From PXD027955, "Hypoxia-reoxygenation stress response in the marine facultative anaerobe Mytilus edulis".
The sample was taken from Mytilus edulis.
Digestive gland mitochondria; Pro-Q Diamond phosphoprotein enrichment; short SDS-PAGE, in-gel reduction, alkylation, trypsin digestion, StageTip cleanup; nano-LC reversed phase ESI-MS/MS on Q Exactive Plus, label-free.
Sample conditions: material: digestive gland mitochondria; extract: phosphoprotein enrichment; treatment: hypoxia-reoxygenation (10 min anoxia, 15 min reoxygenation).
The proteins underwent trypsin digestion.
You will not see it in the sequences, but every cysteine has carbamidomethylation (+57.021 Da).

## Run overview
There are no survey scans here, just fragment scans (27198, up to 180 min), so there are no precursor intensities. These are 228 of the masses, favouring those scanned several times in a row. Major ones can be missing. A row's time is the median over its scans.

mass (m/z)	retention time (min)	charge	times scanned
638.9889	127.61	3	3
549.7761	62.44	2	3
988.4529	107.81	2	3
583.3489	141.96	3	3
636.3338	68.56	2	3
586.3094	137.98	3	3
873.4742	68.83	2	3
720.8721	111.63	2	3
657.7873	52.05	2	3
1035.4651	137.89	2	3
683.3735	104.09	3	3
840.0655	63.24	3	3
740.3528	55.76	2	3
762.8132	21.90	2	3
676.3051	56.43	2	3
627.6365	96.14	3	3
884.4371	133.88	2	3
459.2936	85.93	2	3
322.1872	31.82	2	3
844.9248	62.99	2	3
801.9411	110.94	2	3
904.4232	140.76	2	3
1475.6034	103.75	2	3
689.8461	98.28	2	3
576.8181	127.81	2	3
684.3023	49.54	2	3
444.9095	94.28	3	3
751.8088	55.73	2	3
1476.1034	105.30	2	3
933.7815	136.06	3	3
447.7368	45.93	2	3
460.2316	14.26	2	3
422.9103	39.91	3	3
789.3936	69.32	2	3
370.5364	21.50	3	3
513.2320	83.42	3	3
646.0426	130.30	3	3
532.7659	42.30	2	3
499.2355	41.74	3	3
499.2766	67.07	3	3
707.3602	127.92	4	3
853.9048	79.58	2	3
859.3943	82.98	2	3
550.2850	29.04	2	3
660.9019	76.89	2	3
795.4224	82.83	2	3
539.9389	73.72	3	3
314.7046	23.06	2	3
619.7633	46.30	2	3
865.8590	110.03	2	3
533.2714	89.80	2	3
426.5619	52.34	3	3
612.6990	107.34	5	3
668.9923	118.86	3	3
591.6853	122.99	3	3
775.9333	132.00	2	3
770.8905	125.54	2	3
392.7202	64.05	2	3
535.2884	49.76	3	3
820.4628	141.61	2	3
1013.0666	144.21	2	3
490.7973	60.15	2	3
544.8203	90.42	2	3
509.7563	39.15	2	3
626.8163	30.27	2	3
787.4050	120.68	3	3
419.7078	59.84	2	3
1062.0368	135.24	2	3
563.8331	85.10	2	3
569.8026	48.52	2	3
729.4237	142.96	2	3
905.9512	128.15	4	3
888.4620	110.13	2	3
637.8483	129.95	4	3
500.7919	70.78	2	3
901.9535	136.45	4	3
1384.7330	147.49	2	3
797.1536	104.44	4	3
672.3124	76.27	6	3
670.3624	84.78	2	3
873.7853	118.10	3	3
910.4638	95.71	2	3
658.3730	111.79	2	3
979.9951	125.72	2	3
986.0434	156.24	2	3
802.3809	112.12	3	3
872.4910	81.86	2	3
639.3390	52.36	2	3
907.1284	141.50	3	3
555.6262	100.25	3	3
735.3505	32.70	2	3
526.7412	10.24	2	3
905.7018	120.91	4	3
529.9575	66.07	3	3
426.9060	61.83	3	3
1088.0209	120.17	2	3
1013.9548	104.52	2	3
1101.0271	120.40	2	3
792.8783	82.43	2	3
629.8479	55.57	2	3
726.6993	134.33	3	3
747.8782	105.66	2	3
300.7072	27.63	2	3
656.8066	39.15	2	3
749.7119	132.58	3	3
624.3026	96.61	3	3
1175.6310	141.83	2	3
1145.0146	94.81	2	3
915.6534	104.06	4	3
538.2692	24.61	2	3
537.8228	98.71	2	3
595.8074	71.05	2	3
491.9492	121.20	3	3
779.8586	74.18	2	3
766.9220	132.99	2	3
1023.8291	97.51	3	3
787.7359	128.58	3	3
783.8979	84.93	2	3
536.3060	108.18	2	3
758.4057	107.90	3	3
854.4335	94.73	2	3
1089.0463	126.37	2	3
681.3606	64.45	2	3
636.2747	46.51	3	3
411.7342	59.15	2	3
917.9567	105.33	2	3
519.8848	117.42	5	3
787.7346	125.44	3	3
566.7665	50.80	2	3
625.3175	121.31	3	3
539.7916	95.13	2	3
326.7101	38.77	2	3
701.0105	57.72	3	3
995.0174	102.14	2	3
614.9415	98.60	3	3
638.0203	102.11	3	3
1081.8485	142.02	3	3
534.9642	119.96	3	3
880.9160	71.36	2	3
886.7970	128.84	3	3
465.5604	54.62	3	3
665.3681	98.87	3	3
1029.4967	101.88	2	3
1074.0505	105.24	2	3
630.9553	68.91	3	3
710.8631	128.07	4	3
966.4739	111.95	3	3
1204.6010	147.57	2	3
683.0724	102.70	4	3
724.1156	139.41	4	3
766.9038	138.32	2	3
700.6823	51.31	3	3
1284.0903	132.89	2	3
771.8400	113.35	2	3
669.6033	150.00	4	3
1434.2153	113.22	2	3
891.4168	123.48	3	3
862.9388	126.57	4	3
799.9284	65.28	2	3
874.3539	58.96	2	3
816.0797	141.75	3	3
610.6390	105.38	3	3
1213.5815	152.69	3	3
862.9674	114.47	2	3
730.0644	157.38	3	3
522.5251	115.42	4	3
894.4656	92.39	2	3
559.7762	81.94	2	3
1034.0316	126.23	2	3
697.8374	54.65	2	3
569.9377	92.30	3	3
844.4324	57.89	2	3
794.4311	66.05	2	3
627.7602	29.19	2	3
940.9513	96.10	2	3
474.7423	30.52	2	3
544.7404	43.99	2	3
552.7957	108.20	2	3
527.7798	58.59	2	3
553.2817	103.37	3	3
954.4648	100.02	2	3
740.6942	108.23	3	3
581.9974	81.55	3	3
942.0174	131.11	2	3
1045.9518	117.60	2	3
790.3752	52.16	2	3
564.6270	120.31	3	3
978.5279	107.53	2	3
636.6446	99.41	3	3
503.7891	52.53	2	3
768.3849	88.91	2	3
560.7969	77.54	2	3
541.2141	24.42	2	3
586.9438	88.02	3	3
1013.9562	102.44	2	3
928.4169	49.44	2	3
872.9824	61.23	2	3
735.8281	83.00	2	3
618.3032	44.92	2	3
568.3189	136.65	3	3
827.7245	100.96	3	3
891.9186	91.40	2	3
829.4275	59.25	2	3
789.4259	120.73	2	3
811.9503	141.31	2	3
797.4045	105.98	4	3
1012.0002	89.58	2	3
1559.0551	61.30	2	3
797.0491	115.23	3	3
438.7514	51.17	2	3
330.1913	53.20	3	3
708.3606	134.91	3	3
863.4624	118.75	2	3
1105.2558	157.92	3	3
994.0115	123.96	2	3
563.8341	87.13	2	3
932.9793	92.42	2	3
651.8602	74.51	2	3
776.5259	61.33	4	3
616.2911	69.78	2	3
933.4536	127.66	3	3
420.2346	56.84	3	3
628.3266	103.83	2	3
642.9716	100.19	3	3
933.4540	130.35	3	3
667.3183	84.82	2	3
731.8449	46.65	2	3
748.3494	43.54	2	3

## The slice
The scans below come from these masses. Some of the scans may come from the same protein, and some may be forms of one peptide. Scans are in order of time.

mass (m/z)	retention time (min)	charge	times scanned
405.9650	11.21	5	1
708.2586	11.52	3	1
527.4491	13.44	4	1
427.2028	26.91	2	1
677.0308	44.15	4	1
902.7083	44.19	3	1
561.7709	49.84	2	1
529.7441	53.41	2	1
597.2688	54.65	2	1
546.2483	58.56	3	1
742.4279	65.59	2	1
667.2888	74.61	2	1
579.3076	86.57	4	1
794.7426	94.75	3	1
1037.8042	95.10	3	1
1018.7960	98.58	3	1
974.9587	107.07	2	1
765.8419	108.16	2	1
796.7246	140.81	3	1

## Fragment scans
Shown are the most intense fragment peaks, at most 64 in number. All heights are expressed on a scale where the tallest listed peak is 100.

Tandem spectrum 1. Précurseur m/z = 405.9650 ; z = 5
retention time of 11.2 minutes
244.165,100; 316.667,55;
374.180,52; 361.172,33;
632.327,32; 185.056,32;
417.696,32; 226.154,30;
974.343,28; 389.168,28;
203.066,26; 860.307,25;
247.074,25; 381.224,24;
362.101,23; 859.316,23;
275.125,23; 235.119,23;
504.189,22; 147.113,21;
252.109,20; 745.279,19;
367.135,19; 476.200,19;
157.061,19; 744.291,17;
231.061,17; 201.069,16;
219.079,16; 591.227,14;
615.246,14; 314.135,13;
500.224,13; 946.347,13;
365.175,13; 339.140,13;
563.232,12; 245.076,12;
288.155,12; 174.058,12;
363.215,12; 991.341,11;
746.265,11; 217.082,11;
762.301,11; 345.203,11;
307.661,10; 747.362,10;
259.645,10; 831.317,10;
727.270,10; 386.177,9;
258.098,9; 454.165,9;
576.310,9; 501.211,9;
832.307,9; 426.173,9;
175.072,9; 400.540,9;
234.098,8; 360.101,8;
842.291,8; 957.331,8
Fragment annotation: 147.11: y(1) +K; 244.17: y(2) +P; 381.22: y(3) +H; 259.65: y(4)^2 +H; 288.16: y(5)^2 +G; 632.33: y(6) +G; 316.67: y(6)^2; 374.18: y(7)^2 +D; 417.70: y(8)^2 +S; 247.07: b(2) +MD; 362.10: b(3) +D; 991.34: b(8); 226.15: y(2)-18; 363.22: y(3)-18; 365.18: y(7)-18^2; 219.08: a(2); 252.11: int. GGH; 360.10: int. DDE; 367.14: int. DGGH; 386.18: int. DRN; 389.17: int. GGHH; 500.22: int. DRNN
Peptide: MDDEDDRNNSSDGGHHPK
Match confidence: very strong

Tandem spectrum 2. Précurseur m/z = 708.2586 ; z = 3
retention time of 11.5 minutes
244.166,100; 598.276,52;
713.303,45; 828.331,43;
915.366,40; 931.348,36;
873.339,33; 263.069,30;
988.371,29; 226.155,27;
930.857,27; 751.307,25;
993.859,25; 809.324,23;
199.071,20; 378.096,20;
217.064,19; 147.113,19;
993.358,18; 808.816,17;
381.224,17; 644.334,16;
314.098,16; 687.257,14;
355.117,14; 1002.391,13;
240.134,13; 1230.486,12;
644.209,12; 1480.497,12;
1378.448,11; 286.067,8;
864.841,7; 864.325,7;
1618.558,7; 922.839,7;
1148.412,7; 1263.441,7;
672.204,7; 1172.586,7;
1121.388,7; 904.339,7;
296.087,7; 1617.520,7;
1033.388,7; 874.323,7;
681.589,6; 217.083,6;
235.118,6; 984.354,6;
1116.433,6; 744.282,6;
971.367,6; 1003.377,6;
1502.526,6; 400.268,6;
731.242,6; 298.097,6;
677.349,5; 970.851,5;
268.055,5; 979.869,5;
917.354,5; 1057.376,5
Fragment annotation: 147.11: y(1) +K; 244.17: y(2) +P; 381.22: y(3) +H; 598.28: y(5) +GC; 713.30: y(6) +D; 828.33: y(7) +D; 915.37: y(8) +S; 1002.39: y(9) +S; 1116.43: y(10) +N; 1230.49: y(11) +N; 751.31: y(13)^2 +DR; 808.82: y(14)^2 +D; 873.34: y(15)^2 +E; 930.86: y(16)^2 +D; 988.37: y(17)^2 +D; 263.07: b(2) +M[+15.9949]D; 378.10: b(3) +D; 1121.39: b(9); 226.16: y(2)-18; 199.07: b(2)-64; 314.10: b(3)-64; 1057.38: b(9)-64; 235.12: int. HP; 298.10: int. CH; 355.12: int. GCH; 809.32: y(14)^2 iso1
Peptide: M[+15.9949]DDEDDRNNSSDDGCHPK
Match confidence: very strong

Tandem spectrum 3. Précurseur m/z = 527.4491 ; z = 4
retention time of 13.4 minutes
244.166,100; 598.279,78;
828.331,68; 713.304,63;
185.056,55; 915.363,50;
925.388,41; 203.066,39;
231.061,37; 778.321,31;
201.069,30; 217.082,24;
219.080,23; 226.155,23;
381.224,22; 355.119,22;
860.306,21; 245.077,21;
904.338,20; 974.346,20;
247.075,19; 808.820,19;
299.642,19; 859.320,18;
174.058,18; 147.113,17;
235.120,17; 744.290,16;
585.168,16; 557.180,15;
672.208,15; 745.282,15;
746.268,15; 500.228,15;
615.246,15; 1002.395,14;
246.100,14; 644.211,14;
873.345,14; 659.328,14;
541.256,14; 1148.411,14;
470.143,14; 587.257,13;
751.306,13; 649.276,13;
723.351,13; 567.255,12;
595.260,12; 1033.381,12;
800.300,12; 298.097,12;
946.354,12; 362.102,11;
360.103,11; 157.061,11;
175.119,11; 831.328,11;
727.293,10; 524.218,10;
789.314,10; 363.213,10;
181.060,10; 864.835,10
Against scan 2, this peptide measures about 15.99 Da lighter. Recurring here: that scan's y(5), y(6), y(7), y(8), y(9), y(13)^2, y(14)^2 and y(15)^2. Shifted by that mass: scan 2's b(2) to 247.08, b(3) to 362.10.
Fragment annotation: 147.11: y(1) +K; 244.17: y(2) +P; 381.22: y(3) +H; 541.26: y(4) +C; 598.28: y(5) +G; 299.64: y(5)^2; 713.30: y(6) +D; 828.33: y(7) +D; 915.36: y(8) +S; 1002.40: y(9) +S; 751.31: y(13)^2; 808.82: y(14)^2 +D; 873.35: y(15)^2 +E; 247.08: b(2) +MD; 362.10: b(3) +D; 226.16: y(2)-18; 363.21: y(3)-18; 864.84: y(15)-17^2; 219.08: a(2); 185.06: int. SD-18; 203.07: int. SD; 217.08: int. DE-28; 231.06: int. DD; 235.12: int. HP; 245.08: int. DE; 298.10: int. CH; 355.12: int. GCH; 360.10: int. DDE; 470.14: int. DGCH
Peptide: MDDEDDRNNSSDDGCHPK
Match confidence: very strong

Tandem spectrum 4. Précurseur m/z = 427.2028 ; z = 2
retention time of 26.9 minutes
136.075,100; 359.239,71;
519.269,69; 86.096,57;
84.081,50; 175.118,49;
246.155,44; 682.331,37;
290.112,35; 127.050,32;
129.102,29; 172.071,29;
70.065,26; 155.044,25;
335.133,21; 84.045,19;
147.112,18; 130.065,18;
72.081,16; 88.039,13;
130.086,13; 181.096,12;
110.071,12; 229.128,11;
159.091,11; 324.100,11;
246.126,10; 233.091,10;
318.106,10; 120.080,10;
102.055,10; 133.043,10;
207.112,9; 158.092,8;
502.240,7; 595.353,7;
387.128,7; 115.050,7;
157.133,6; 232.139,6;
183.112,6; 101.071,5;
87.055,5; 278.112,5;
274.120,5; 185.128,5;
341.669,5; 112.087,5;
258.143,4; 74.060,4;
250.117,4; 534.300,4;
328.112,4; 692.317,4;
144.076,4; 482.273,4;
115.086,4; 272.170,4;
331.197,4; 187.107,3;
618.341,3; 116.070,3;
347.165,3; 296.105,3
Fragment annotation: 175.12: y(1) +R; 246.16: y(2) +A; 359.24: y(3) +I; 519.27: y(4) +C; 682.33: y(5) +Y; 341.67: y(5)^2; 172.07: b(2) +GN; 335.13: b(3) +Y; 158.09: y(1)-17; 229.13: y(2)-17; 502.24: y(4)-17; 155.04: b(2)-17; 318.11: b(3)-17; 144.08: a(2); 157.13: int. IA-28; 185.13: int. IA; 246.13: int. CI-28; 250.12: int. NY-28; 274.12: int. CI; 278.11: int. NY; 296.11: int. YC-28; 324.10: int. YC; 86.10: immonium L/I; 87.06: immonium N; 112.09: immonium R-17; 133.04: immonium C(cam); 136.08: immonium Y
Peptide: GNYCIAR
Match confidence: very strong

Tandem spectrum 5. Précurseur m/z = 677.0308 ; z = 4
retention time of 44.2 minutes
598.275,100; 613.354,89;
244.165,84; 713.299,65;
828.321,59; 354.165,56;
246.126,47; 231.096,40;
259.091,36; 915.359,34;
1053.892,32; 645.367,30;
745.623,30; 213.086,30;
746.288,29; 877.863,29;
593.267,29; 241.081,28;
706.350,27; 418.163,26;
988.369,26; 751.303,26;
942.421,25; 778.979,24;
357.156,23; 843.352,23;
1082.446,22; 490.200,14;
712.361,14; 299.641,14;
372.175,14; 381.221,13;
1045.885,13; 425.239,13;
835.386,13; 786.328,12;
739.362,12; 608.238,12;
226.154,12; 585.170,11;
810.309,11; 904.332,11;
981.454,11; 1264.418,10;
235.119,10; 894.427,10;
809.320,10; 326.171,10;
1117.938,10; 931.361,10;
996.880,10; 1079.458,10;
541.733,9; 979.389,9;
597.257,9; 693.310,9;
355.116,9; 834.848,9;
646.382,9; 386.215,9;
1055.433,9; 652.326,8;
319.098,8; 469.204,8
Against scan 3, this peptide measures about 598.33 Da heavier. Shared peaks include scan 3's y(2), y(3), y(5), y(5)^2, y(6), y(7), y(8) and y(13)^2.
Fragment annotation: 244.17: y(2) +PK; 381.22: y(3) +H; 598.28: y(5) +GC; 299.64: y(5)^2; 713.30: y(6) +D; 357.16: y(6)^2; 828.32: y(7) +D; 915.36: y(8) +S; 751.30: y(13)^2; 988.37: y(17)^2; 1053.89: y(18)^2 +M; 1117.94: y(19)^2 +K; 745.62: y(19)^3; 259.09: b(2) +EE; 372.18: b(3) +L; 226.15: y(2)-18; 810.31: y(7)-18; 241.08: b(2)-18; 354.17: b(3)-18; 712.36: b(6)-18; 942.42: b(8)-18; 786.33: b(13)-18^2; 843.35: b(14)-18^2; 231.10: a(2); 235.12: int. HP; 355.12: int. GCH
Peptide: EELVKMDDEDDRNNSSDDGCHPK
Match confidence: very strong

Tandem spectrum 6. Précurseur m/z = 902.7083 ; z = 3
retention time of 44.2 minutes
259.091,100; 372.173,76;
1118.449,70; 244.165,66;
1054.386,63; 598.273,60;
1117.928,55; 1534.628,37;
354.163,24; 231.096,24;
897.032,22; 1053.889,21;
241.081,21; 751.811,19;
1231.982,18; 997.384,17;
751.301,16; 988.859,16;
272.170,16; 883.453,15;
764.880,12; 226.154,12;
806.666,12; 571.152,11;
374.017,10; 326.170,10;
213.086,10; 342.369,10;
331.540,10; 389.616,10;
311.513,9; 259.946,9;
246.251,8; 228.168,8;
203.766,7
Fragment annotation: 244.17: y(2) +PK; 598.27: y(5) +GCH; 751.30: y(13)^2; 1053.89: y(18)^2; 1117.93: y(19)^2 +K; 259.09: b(2) +EE; 372.17: b(3) +L; 226.15: y(2)-18; 241.08: b(2)-18; 354.16: b(3)-18; 231.10: a(2); 228.17: int. VK; 1054.39: y(18)^2 iso1
Peptide: EELVKMDDEDDRNNSSDDGCHPK via the M+1 peak
Match confidence: strong

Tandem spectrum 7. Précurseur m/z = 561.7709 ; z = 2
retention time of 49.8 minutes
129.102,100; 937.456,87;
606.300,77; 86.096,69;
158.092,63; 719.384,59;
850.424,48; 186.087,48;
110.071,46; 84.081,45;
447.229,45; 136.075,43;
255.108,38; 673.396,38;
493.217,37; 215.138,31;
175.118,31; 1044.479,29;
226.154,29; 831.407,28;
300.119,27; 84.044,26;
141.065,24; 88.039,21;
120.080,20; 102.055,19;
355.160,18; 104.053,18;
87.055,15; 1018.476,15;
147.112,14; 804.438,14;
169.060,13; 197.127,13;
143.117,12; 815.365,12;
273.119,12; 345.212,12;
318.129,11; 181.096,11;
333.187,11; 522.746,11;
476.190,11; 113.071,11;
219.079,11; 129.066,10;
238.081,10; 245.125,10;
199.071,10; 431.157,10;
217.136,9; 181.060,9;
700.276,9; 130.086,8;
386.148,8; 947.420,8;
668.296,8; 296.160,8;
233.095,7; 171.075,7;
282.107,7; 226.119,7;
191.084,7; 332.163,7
Fragment annotation: 175.12: y(1) +R; 333.19: y(3) +GT; 493.22: y(4) +C; 606.30: y(5) +I; 719.38: y(6) +I; 850.42: y(7) +M; 937.46: y(8) +S; 186.09: b(2) +NA; 273.12: b(3) +S; 476.19: y(4)-17; 169.06: b(2)-17; 255.11: b(3)-18; 386.15: b(4)-18; 87.06: a(1); 158.09: a(2); 245.13: a(3); 191.08: int. SM-28; 219.08: int. SM; 332.16: int. SMI; 86.10: immonium L/I; 104.05: immonium M
Peptide: NASMIICGTR
Match confidence: very strong

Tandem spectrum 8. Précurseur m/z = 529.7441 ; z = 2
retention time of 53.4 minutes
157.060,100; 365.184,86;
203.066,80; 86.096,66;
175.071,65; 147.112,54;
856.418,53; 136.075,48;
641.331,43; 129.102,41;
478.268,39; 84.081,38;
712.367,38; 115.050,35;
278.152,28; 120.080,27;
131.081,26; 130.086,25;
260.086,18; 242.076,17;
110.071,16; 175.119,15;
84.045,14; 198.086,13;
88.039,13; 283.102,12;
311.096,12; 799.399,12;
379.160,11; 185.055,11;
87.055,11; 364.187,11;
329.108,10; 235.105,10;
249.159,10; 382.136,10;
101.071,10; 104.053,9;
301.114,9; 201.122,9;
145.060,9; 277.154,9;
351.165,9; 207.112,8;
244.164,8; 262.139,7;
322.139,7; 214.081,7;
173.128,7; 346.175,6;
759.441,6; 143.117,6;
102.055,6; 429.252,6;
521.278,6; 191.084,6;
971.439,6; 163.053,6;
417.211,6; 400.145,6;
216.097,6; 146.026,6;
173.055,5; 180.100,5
Fragment annotation: 147.11: y(1) +K; 278.15: y(2) +M; 365.18: y(3) +S; 478.27: y(4) +I; 641.33: y(5) +Y; 712.37: y(6) +A; 799.40: y(7) +S; 856.42: y(8) +G; 971.44: y(9) +D; 203.07: b(2) +SD; 260.09: b(3) +G; 129.10: y(1)-18; 130.09: y(1)-17; 185.06: b(2)-18; 242.08: b(3)-18; 329.11: b(4)-18; 400.15: b(5)-18; 175.07: a(2); 145.06: int. GS; 173.06: int. DG; 173.13: int. IS-28; 198.09: int. GSA-18; 201.12: int. IS; 207.11: int. AY-28; 216.10: int. GSA; 235.11: int. AY; 249.16: int. YI-28; 277.15: int. YI; 322.14: int. SAY; 346.18: int. YIS-18; 364.19: int. YIS; 379.16: int. GSAY; 84.08: immonium K-17; 86.10: immonium L/I; 88.04: immonium D; 104.05: immonium M; 136.08: immonium Y
Peptide: SDGSAYISMK
Match confidence: very strong

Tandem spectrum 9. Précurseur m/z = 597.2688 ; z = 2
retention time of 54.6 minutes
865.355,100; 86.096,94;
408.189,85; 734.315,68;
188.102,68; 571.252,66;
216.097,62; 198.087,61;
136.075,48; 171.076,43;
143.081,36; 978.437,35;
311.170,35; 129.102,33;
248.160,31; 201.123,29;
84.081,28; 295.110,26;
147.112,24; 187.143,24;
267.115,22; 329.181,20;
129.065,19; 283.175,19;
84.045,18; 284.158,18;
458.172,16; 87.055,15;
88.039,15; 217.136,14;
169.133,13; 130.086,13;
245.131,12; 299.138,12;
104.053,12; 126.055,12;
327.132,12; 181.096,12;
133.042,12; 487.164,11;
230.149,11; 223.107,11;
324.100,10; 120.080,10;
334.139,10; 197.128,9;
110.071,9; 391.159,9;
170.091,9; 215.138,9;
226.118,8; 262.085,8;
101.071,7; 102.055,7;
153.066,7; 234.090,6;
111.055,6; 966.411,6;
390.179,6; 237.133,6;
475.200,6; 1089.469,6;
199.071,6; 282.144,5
Fragment annotation: 147.11: y(1) +K; 248.16: y(2) +T; 408.19: y(3) +C; 571.25: y(4) +Y; 734.32: y(5) +Y; 865.36: y(6) +M; 978.44: y(7) +I; 216.10: b(2) +NT; 329.18: b(3) +I; 129.10: y(1)-18; 130.09: y(1)-17; 230.15: y(2)-18; 390.18: y(3)-18; 391.16: y(3)-17; 198.09: b(2)-18; 199.07: b(2)-17; 311.17: b(3)-18; 87.06: a(1); 188.10: a(2); 187.14: int. TI-28; 197.13: int. TI-18; 215.14: int. TI; 217.14: int. IM-28; 234.09: int. CT-28; 245.13: int. IM; 262.09: int. CT; 267.12: int. MY-28; 295.11: int. MY; 299.14: int. YY-28; 324.10: int. YC; 327.13: int. YY; 458.17: int. MYY; 487.16: int. YYC; 84.08: immonium K-17; 86.10: immonium L/I; 104.05: immonium M; 133.04: immonium C(cam); 136.08: immonium Y
Peptide: NTIMYYCTK
Match confidence: very strong

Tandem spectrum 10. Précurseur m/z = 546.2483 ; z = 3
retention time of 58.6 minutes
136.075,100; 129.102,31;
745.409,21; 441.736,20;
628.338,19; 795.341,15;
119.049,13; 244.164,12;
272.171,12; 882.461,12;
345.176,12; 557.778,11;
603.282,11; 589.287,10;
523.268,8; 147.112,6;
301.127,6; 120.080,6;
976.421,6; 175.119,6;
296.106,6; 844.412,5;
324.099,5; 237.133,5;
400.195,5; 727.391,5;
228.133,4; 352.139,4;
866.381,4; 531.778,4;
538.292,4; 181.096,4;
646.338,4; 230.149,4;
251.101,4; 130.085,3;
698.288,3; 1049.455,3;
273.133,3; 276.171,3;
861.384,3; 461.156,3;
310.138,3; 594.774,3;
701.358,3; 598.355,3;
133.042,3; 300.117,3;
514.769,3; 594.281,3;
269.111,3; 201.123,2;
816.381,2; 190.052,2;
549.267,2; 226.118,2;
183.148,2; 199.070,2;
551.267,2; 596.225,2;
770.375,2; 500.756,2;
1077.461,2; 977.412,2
Fragment annotation: 269.11: y(2) +YS; 230.15: b(2) +KT; 345.18: b(3) +D; 646.34: b(6) +TTV; 745.41: b(7) +V; 882.46: b(8) +H; 441.74: b(8)^2; 523.27: b(9)^2 +Y; 603.28: b(10)^2 +C; 251.10: y(2)-18; 727.39: b(7)-18; 594.28: b(10)-18^2; 594.77: b(10)-17^2; 201.12: int. TV; 237.13: int. VH; 273.13: int. HY-28; 296.11: int. YC-28; 301.13: int. HY; 324.10: int. YC; 400.20: int. VHY; 461.16: int. HYC; 133.04: immonium C(cam); 136.08: immonium Y
Peptide: KTDTTVVHYCYYS
Match confidence: very strong

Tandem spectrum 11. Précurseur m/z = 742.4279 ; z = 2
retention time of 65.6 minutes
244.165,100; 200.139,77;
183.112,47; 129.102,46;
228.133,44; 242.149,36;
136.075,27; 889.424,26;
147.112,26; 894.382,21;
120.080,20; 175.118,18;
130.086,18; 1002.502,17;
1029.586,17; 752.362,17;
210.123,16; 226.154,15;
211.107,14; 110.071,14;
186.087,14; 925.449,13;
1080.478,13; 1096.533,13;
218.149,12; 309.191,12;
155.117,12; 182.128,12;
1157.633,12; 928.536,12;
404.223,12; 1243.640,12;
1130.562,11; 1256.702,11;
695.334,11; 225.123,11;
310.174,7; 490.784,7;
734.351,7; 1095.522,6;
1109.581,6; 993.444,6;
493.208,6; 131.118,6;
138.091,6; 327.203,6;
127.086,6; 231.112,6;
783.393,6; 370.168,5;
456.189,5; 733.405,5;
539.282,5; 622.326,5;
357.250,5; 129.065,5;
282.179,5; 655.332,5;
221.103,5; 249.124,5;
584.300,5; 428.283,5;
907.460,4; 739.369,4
Fragment annotation: 147.11: y(1) +K; 244.17: y(2) +P; 357.25: y(3) +I; 428.28: y(4) +A; 928.54: y(9); 1029.59: y(10) +T; 1157.63: y(11) +Q; 1256.70: y(12) +V; 228.13: b(2) +QV; 327.20: b(3) +V; 129.10: y(1)-18; 130.09: y(1)-17; 226.15: y(2)-18; 210.12: b(2)-18; 211.11: b(2)-17; 309.19: b(3)-18; 310.17: b(3)-17; 539.28: b(5)-17; 1109.58: b(11)-18; 200.14: a(2); 733.41: p-18^2; 282.18: int. AIP
Peptide: QVVQTNTATIAIPK
Match confidence: very strong

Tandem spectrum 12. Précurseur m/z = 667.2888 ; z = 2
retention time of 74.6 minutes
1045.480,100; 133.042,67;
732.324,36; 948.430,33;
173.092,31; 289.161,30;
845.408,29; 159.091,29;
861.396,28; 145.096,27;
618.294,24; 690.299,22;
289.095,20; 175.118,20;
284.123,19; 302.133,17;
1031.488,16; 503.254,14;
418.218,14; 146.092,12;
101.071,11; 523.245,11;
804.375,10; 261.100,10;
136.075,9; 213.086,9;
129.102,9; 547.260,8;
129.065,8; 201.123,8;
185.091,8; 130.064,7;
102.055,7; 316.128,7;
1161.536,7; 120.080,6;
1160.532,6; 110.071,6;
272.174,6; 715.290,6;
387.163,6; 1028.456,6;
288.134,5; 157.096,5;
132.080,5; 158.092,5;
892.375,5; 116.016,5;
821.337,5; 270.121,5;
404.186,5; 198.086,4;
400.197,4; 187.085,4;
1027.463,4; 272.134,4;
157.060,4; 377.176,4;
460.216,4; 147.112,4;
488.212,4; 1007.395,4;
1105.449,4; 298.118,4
Fragment annotation: 175.12: y(1) +R; 418.22: y(3) +GW; 547.26: y(4) +E; 618.29: y(5) +A; 804.38: y(6) +W; 861.40: y(7) +G; 948.43: y(8) +S; 1045.48: y(9) +P; 523.25: y(9)^2; 129.07: b(2) +AG; 289.10: b(3) +C; 158.09: y(1)-17; 1027.46: y(9)-18; 1028.46: y(9)-17; 101.07: a(2); 261.10: a(3); 387.16: int. WAE; 102.06: immonium E; 133.04: immonium C(cam); 159.09: immonium W
Peptide: AGCPSGWAEGWR
Match confidence: very strong
Probably co-isolated: TAEWINDVDNR, charge 2, m/z 666.81; its peaks: 173.09: b(2); 289.16: y(2); 302.13: b(3); 404.19: y(3); 488.21: b(4); 503.25: y(4); 732.32: y(6); 845.41: y(7); 1031.49: y(8); 1160.53: y(9)

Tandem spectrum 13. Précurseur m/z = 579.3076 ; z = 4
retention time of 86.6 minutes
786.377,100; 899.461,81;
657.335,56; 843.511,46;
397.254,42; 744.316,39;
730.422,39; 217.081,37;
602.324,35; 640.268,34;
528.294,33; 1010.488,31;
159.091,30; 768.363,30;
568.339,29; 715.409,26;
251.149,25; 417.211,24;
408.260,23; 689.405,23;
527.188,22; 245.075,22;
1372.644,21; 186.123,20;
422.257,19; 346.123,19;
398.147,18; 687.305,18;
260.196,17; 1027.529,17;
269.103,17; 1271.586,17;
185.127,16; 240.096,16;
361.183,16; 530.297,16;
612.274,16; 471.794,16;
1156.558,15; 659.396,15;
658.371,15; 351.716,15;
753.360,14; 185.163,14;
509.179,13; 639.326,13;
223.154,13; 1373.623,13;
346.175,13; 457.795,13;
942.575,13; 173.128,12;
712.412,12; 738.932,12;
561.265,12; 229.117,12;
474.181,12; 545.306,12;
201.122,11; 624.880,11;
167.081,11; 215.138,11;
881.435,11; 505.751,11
Fragment annotation: 260.20: y(2) +LK; 397.25: y(3) +H; 528.29: y(4) +M; 657.34: y(5) +E; 786.38: y(6) +E; 899.46: y(7) +L; 1027.53: y(8) +Q; 1156.56: y(9) +E; 1271.59: y(10) +D; 1372.64: y(11) +T; 186.12: b(2) +GK; 730.42: b(7); 843.51: b(8) +L; 422.26: b(8)^2; 942.58: b(9) +V; 471.79: b(9)^2; 639.33: y(5)-18; 768.36: y(6)-18; 1010.49: y(8)-17; 505.75: y(8)-17^2; 712.41: b(7)-18; 173.13: int. VT-28; 185.13: int. AL; 201.12: int. VT; 217.08: int. TD; 223.15: int. HL-28; 245.08: int. DE; 251.15: int. HL; 269.10: int. MH; 346.12: int. TDE; 346.18: int. PTF; 398.15: int. EMH; 417.21: int. PTFA; 474.18: int. TDEQ; 527.19: int. EEMH; 530.30: int. PTFAL
Peptide: GKKPTFALVTDEQLEEMHLK
Match confidence: very strong

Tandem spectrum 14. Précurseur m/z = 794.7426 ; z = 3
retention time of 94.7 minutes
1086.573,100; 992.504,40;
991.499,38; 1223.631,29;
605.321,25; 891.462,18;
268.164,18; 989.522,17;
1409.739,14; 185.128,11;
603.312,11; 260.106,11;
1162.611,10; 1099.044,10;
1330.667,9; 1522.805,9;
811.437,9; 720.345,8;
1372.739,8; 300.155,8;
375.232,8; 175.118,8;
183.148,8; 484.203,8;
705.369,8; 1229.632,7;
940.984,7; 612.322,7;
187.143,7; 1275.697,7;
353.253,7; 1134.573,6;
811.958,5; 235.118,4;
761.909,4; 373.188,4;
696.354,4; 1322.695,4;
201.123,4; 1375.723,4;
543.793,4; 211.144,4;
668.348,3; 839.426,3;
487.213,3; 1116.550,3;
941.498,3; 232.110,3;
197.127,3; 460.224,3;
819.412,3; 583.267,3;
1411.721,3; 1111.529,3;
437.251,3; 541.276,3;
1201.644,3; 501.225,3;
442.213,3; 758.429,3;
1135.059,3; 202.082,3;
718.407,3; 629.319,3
Fragment annotation: 175.12: y(1) +R; 375.23: y(3) +VT; 605.32: y(5) +TE; 720.35: y(6) +D; 819.41: y(7) +V; 989.52: y(9) +GL; 1086.57: y(10) +P; 543.79: y(10)^2; 1223.63: y(11) +H; 612.32: y(11)^2; 1322.70: y(12) +V; 1409.74: y(13) +S; 705.37: y(13)^2; 1522.81: y(14) +L; 761.91: y(14)^2; 811.44: y(15)^2 +V; 891.46: y(16)^2 +C; 940.98: y(17)^2 +V; 1099.04: y(20)^2 +DSN; 1134.57: y(21)^2 +A; 185.13: b(2) +LA; 300.16: b(3) +D; 501.23: b(5) +SN; 603.31: y(11)-18^2; 696.35: y(13)-18^2; 484.20: b(5)-17; 583.27: b(6)-17; 201.12: int. LS; 202.08: int. SN; 232.11: int. VC-28; 235.12: int. HP; 260.11: int. VC; 268.16: int. PGL; 373.19: int. CVL; 437.25: int. LSVH; 460.22: int. CVLS
Peptide: LADSNVCVLSVHPGLVDTEVTR via the M+1 peak
Match confidence: very strong

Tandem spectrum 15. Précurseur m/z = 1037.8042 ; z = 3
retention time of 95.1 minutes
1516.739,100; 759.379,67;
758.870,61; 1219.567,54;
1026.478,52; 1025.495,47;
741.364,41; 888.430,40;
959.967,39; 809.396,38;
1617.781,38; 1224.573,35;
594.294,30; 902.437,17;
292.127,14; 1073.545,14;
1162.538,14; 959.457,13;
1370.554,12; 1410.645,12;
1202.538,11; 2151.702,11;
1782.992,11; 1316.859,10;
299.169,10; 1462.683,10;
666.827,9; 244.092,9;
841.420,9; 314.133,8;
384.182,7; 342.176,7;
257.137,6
Fragment annotation: 594.29: y(5); 741.36: y(6) +F; 888.43: y(7) +F; 1025.50: y(8) +H; 1162.54: y(9) +H; 1219.57: y(10) +G; 666.83: y(11)^2 +I; 1516.74: y(13) +PS; 758.87: y(13)^2; 1617.78: y(14) +T; 809.40: y(14)^2; 902.44: y(16)^2 +SV; 959.46: y(17)^2 +N; 292.13: b(2) +YQ; 1202.54: y(10)-17; 244.09: int. QD; 342.18: int. NNI; 959.97: y(17)^2 iso1
Peptide: YQDNEDSNNINSVTPSIGHHFFGTFNR via the M+1 peak
Match confidence: weak
Other possibilities: YQDN[+0.9840]EDSNNINSVTPSIGHHFFGTFNR (very weak); YQDNEDSN[+0.9840]NINSVTPSIGHHFFGTFNR (very weak); YQDNEDSNN[+0.9840]INSVTPSIGHHFFGTFNR (very weak)
Either deamidation, or the instrument picked a heavier isotope.

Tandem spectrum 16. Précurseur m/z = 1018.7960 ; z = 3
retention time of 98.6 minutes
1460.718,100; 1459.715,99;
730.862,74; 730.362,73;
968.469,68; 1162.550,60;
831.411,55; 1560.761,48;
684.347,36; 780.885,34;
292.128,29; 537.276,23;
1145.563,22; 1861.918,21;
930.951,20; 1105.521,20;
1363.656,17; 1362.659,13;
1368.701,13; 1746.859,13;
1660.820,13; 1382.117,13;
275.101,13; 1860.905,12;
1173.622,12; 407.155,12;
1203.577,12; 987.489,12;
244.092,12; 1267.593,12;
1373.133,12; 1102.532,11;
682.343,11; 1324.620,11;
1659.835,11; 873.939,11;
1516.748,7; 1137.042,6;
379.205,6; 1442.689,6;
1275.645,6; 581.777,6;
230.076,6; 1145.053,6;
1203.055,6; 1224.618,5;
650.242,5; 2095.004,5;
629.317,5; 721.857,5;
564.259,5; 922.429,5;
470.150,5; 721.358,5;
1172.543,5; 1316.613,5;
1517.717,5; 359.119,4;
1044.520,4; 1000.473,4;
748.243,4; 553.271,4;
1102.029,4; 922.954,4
Fragment annotation: 379.21: y(3) +FGR; 537.28: y(5) +GT; 684.35: y(6) +F; 831.41: y(7) +F; 968.47: y(8) +H; 1105.52: y(9) +H; 553.27: y(9)^2; 1162.55: y(10) +G; 581.78: y(10)^2; 1275.65: y(11) +I; 1362.66: y(12) +S; 1459.72: y(13) +P; 730.36: y(13)^2; 1560.76: y(14) +T; 780.89: y(14)^2; 1659.84: y(15) +V; 1746.86: y(16) +S; 873.94: y(16)^2; 1860.91: y(17) +N; 930.95: y(17)^2; 987.49: y(18)^2 +I; 1044.52: y(19)^2 +N; 1102.03: y(20)^2 +N[+0.9840]; 1145.56: y(21)^2 +S; 1203.06: y(22)^2 +D; 1267.59: y(23)^2 +E; 1324.62: y(24)^2 +N; 1382.12: y(25)^2 +D; 292.13: b(2) +YQ; 407.16: b(3) +D; 650.24: b(5) +NE; 629.32: y(11)-18^2; 1442.69: y(13)-17; 721.36: y(13)-18^2; 721.86: y(13)-17^2; 1137.04: y(21)-17^2; 275.10: b(2)-17; 748.24: b(6)-17; 230.08: int. DN; 244.09: int. QD; 359.12: int. DNE; 730.86: y(13)^2 iso1; 1363.66: y(12) iso1; 1460.72: y(13) iso1; 1861.92: y(17) iso1
Peptide: YQDNEDSN[+0.9840]NINSVTPSIGHHFFGTFGR
Match confidence: strong
Other possibilities: YQDNEDSNN[+0.9840]INSVTPSIGHHFFGTFGR (very weak)
The peaks do not settle the modification site.

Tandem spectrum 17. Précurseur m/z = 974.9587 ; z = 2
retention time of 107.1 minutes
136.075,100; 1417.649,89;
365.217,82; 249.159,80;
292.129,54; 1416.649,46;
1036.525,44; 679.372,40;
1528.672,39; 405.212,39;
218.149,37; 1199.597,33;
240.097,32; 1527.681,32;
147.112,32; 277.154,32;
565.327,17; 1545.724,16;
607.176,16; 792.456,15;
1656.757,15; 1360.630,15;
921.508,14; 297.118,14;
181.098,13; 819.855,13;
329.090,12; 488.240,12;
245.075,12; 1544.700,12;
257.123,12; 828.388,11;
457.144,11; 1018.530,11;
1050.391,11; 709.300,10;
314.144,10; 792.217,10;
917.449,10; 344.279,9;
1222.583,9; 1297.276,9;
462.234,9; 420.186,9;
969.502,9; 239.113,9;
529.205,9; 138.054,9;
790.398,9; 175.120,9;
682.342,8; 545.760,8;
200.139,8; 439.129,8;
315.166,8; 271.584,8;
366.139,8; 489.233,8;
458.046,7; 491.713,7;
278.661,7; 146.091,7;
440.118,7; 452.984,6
Fragment annotation: none made
Peptide: no reliable match

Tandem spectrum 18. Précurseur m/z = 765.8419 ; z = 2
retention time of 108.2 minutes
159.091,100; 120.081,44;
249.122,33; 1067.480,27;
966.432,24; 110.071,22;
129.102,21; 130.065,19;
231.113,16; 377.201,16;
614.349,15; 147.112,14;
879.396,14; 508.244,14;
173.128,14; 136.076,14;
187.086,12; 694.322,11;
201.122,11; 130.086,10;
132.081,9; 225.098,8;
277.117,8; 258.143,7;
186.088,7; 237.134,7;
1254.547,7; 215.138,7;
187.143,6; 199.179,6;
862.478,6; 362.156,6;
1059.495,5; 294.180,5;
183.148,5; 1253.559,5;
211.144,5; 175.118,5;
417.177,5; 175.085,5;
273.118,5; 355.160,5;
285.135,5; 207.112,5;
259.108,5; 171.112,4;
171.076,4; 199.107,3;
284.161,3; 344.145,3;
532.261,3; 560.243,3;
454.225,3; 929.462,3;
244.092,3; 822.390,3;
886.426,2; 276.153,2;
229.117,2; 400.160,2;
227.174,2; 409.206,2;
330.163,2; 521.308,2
Fragment annotation: none made
Peptide: no reliable match

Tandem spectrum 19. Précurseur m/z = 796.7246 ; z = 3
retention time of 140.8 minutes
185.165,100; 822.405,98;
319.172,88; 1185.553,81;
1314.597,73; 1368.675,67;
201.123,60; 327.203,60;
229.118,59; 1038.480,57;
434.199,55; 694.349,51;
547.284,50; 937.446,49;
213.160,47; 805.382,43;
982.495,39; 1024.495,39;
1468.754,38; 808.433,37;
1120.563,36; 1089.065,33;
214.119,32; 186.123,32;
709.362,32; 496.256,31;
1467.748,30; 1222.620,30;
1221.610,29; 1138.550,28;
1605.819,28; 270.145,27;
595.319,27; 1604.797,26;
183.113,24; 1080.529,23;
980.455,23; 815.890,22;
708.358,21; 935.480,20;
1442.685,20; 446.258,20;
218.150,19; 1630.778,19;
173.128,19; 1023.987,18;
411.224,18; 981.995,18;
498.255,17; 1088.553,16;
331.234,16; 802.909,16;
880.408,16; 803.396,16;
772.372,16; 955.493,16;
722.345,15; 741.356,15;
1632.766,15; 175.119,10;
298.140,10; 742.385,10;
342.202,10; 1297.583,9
Fragment annotation: 175.12: y(1) +R; 319.17: y(3) +SG; 434.20: y(4) +D; 547.28: y(5) +I; 694.35: y(6) +F; 822.41: y(7) +Q; 937.45: y(8) +D; 1038.48: y(9) +T; 1185.55: y(10) +F; 1314.60: y(11) +E; 1442.69: y(12) +K; 772.37: y(13)^2 +T; 1630.78: y(14) +S; 815.89: y(14)^2; 880.41: y(15)^2 +E; 1023.99: y(18)^2 +SSL; 1080.53: y(19)^2 +L; 229.12: b(2) +LD; 342.20: b(3) +L; 805.38: y(7)-17; 411.22: b(4)-18; 498.26: b(5)-18; 201.12: a(2); 1024.50: y(18)^2 iso1
Peptide: LDLSSLESTKEFTDQFIDSGR
Match confidence: very strong

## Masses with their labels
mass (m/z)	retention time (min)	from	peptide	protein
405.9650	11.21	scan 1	MDDEDDRNNSSDGGHHPK	Apextrin C-terminal domain-containing protein (A0A8S3S184)
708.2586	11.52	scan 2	M[+15.9949]DDEDDRNNSSDDGCHPK	Apextrin C-terminal domain-containing protein (A0A8S3S184)
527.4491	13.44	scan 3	MDDEDDRNNSSDDGCHPK	Apextrin C-terminal domain-containing protein (A0A8S3S184)
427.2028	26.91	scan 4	GNYCIAR	Apextrin C-terminal domain-containing protein (A0A8S3S184)
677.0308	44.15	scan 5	EELVKMDDEDDRNNSSDDGCHPK	Apextrin C-terminal domain-containing protein (A0A8S3S184)
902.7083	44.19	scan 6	EELVKMDDEDDRNNSSDDGCHPK via the M+1 peak	Apextrin C-terminal domain-containing protein (A0A8S3S184)
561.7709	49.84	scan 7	NASMIICGTR	UspA domain-containing protein (A0A8S3QCV8)
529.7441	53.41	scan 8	SDGSAYISMK	Apextrin C-terminal domain-containing protein (A0A8S3S184)
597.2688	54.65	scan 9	NTIMYYCTK	Apextrin C-terminal domain-containing protein (A0A8S3S184)
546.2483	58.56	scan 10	KTDTTVVHYCYYS	Apextrin C-terminal domain-containing protein (A0A8S3S184)
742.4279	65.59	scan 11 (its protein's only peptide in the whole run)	QVVQTNTATIAIPK	K06874 (A0A8S3SMI7) (rests on one peptide)
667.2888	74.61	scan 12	AGCPSGWAEGWR	Apextrin C-terminal domain-containing protein (A0A8S3S184)
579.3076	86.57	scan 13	GKKPTFALVTDEQLEEMHLK	MRPS22 (A0A8S3S8V3)
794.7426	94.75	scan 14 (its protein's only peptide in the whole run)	LADSNVCVLSVHPGLVDTEVTR via the M+1 peak	Fibronectin type-III domain-containing protein (A0A8S3TBU3) (rests on one peptide)
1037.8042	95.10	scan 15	YQDNEDSNNINSVTPSIGHHFFGTFNR via the M+1 peak (uncertain)	Apextrin C-terminal domain-containing protein (A0A8S3S184), if the peptide is right
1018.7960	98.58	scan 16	YQDNEDSN[+0.9840]NINSVTPSIGHHFFGTFGR (site uncertain)	Apextrin C-terminal domain-containing protein (A0A8S3S184)
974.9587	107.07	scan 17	no label	-
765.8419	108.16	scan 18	no label	-
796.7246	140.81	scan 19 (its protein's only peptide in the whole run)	LDLSSLESTKEFTDQFIDSGR	Fibronectin type-III domain-containing protein (A0A8S3TBU3) (rests on one peptide)

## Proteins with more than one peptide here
- Scans 1, 2, 3, 4, 5, 6, 8, 9, 10, 12 and 16: 9 peptides of Apextrin C-terminal domain-containing protein (MEDL_28642, A0A8S3S184). These scans cover residues 43-69, 90-96, 181-203, 296-307, 335-343, 409-418 and 449-479 of its 479 residues. Scan 15 may belong here too.
- Scans 14 and 19: 2 peptides of Fibronectin type-III domain-containing protein (MEDL_43994, A0A8S3TBU3). These scans cover residues 87-107 and 215-236 of its 770 residues.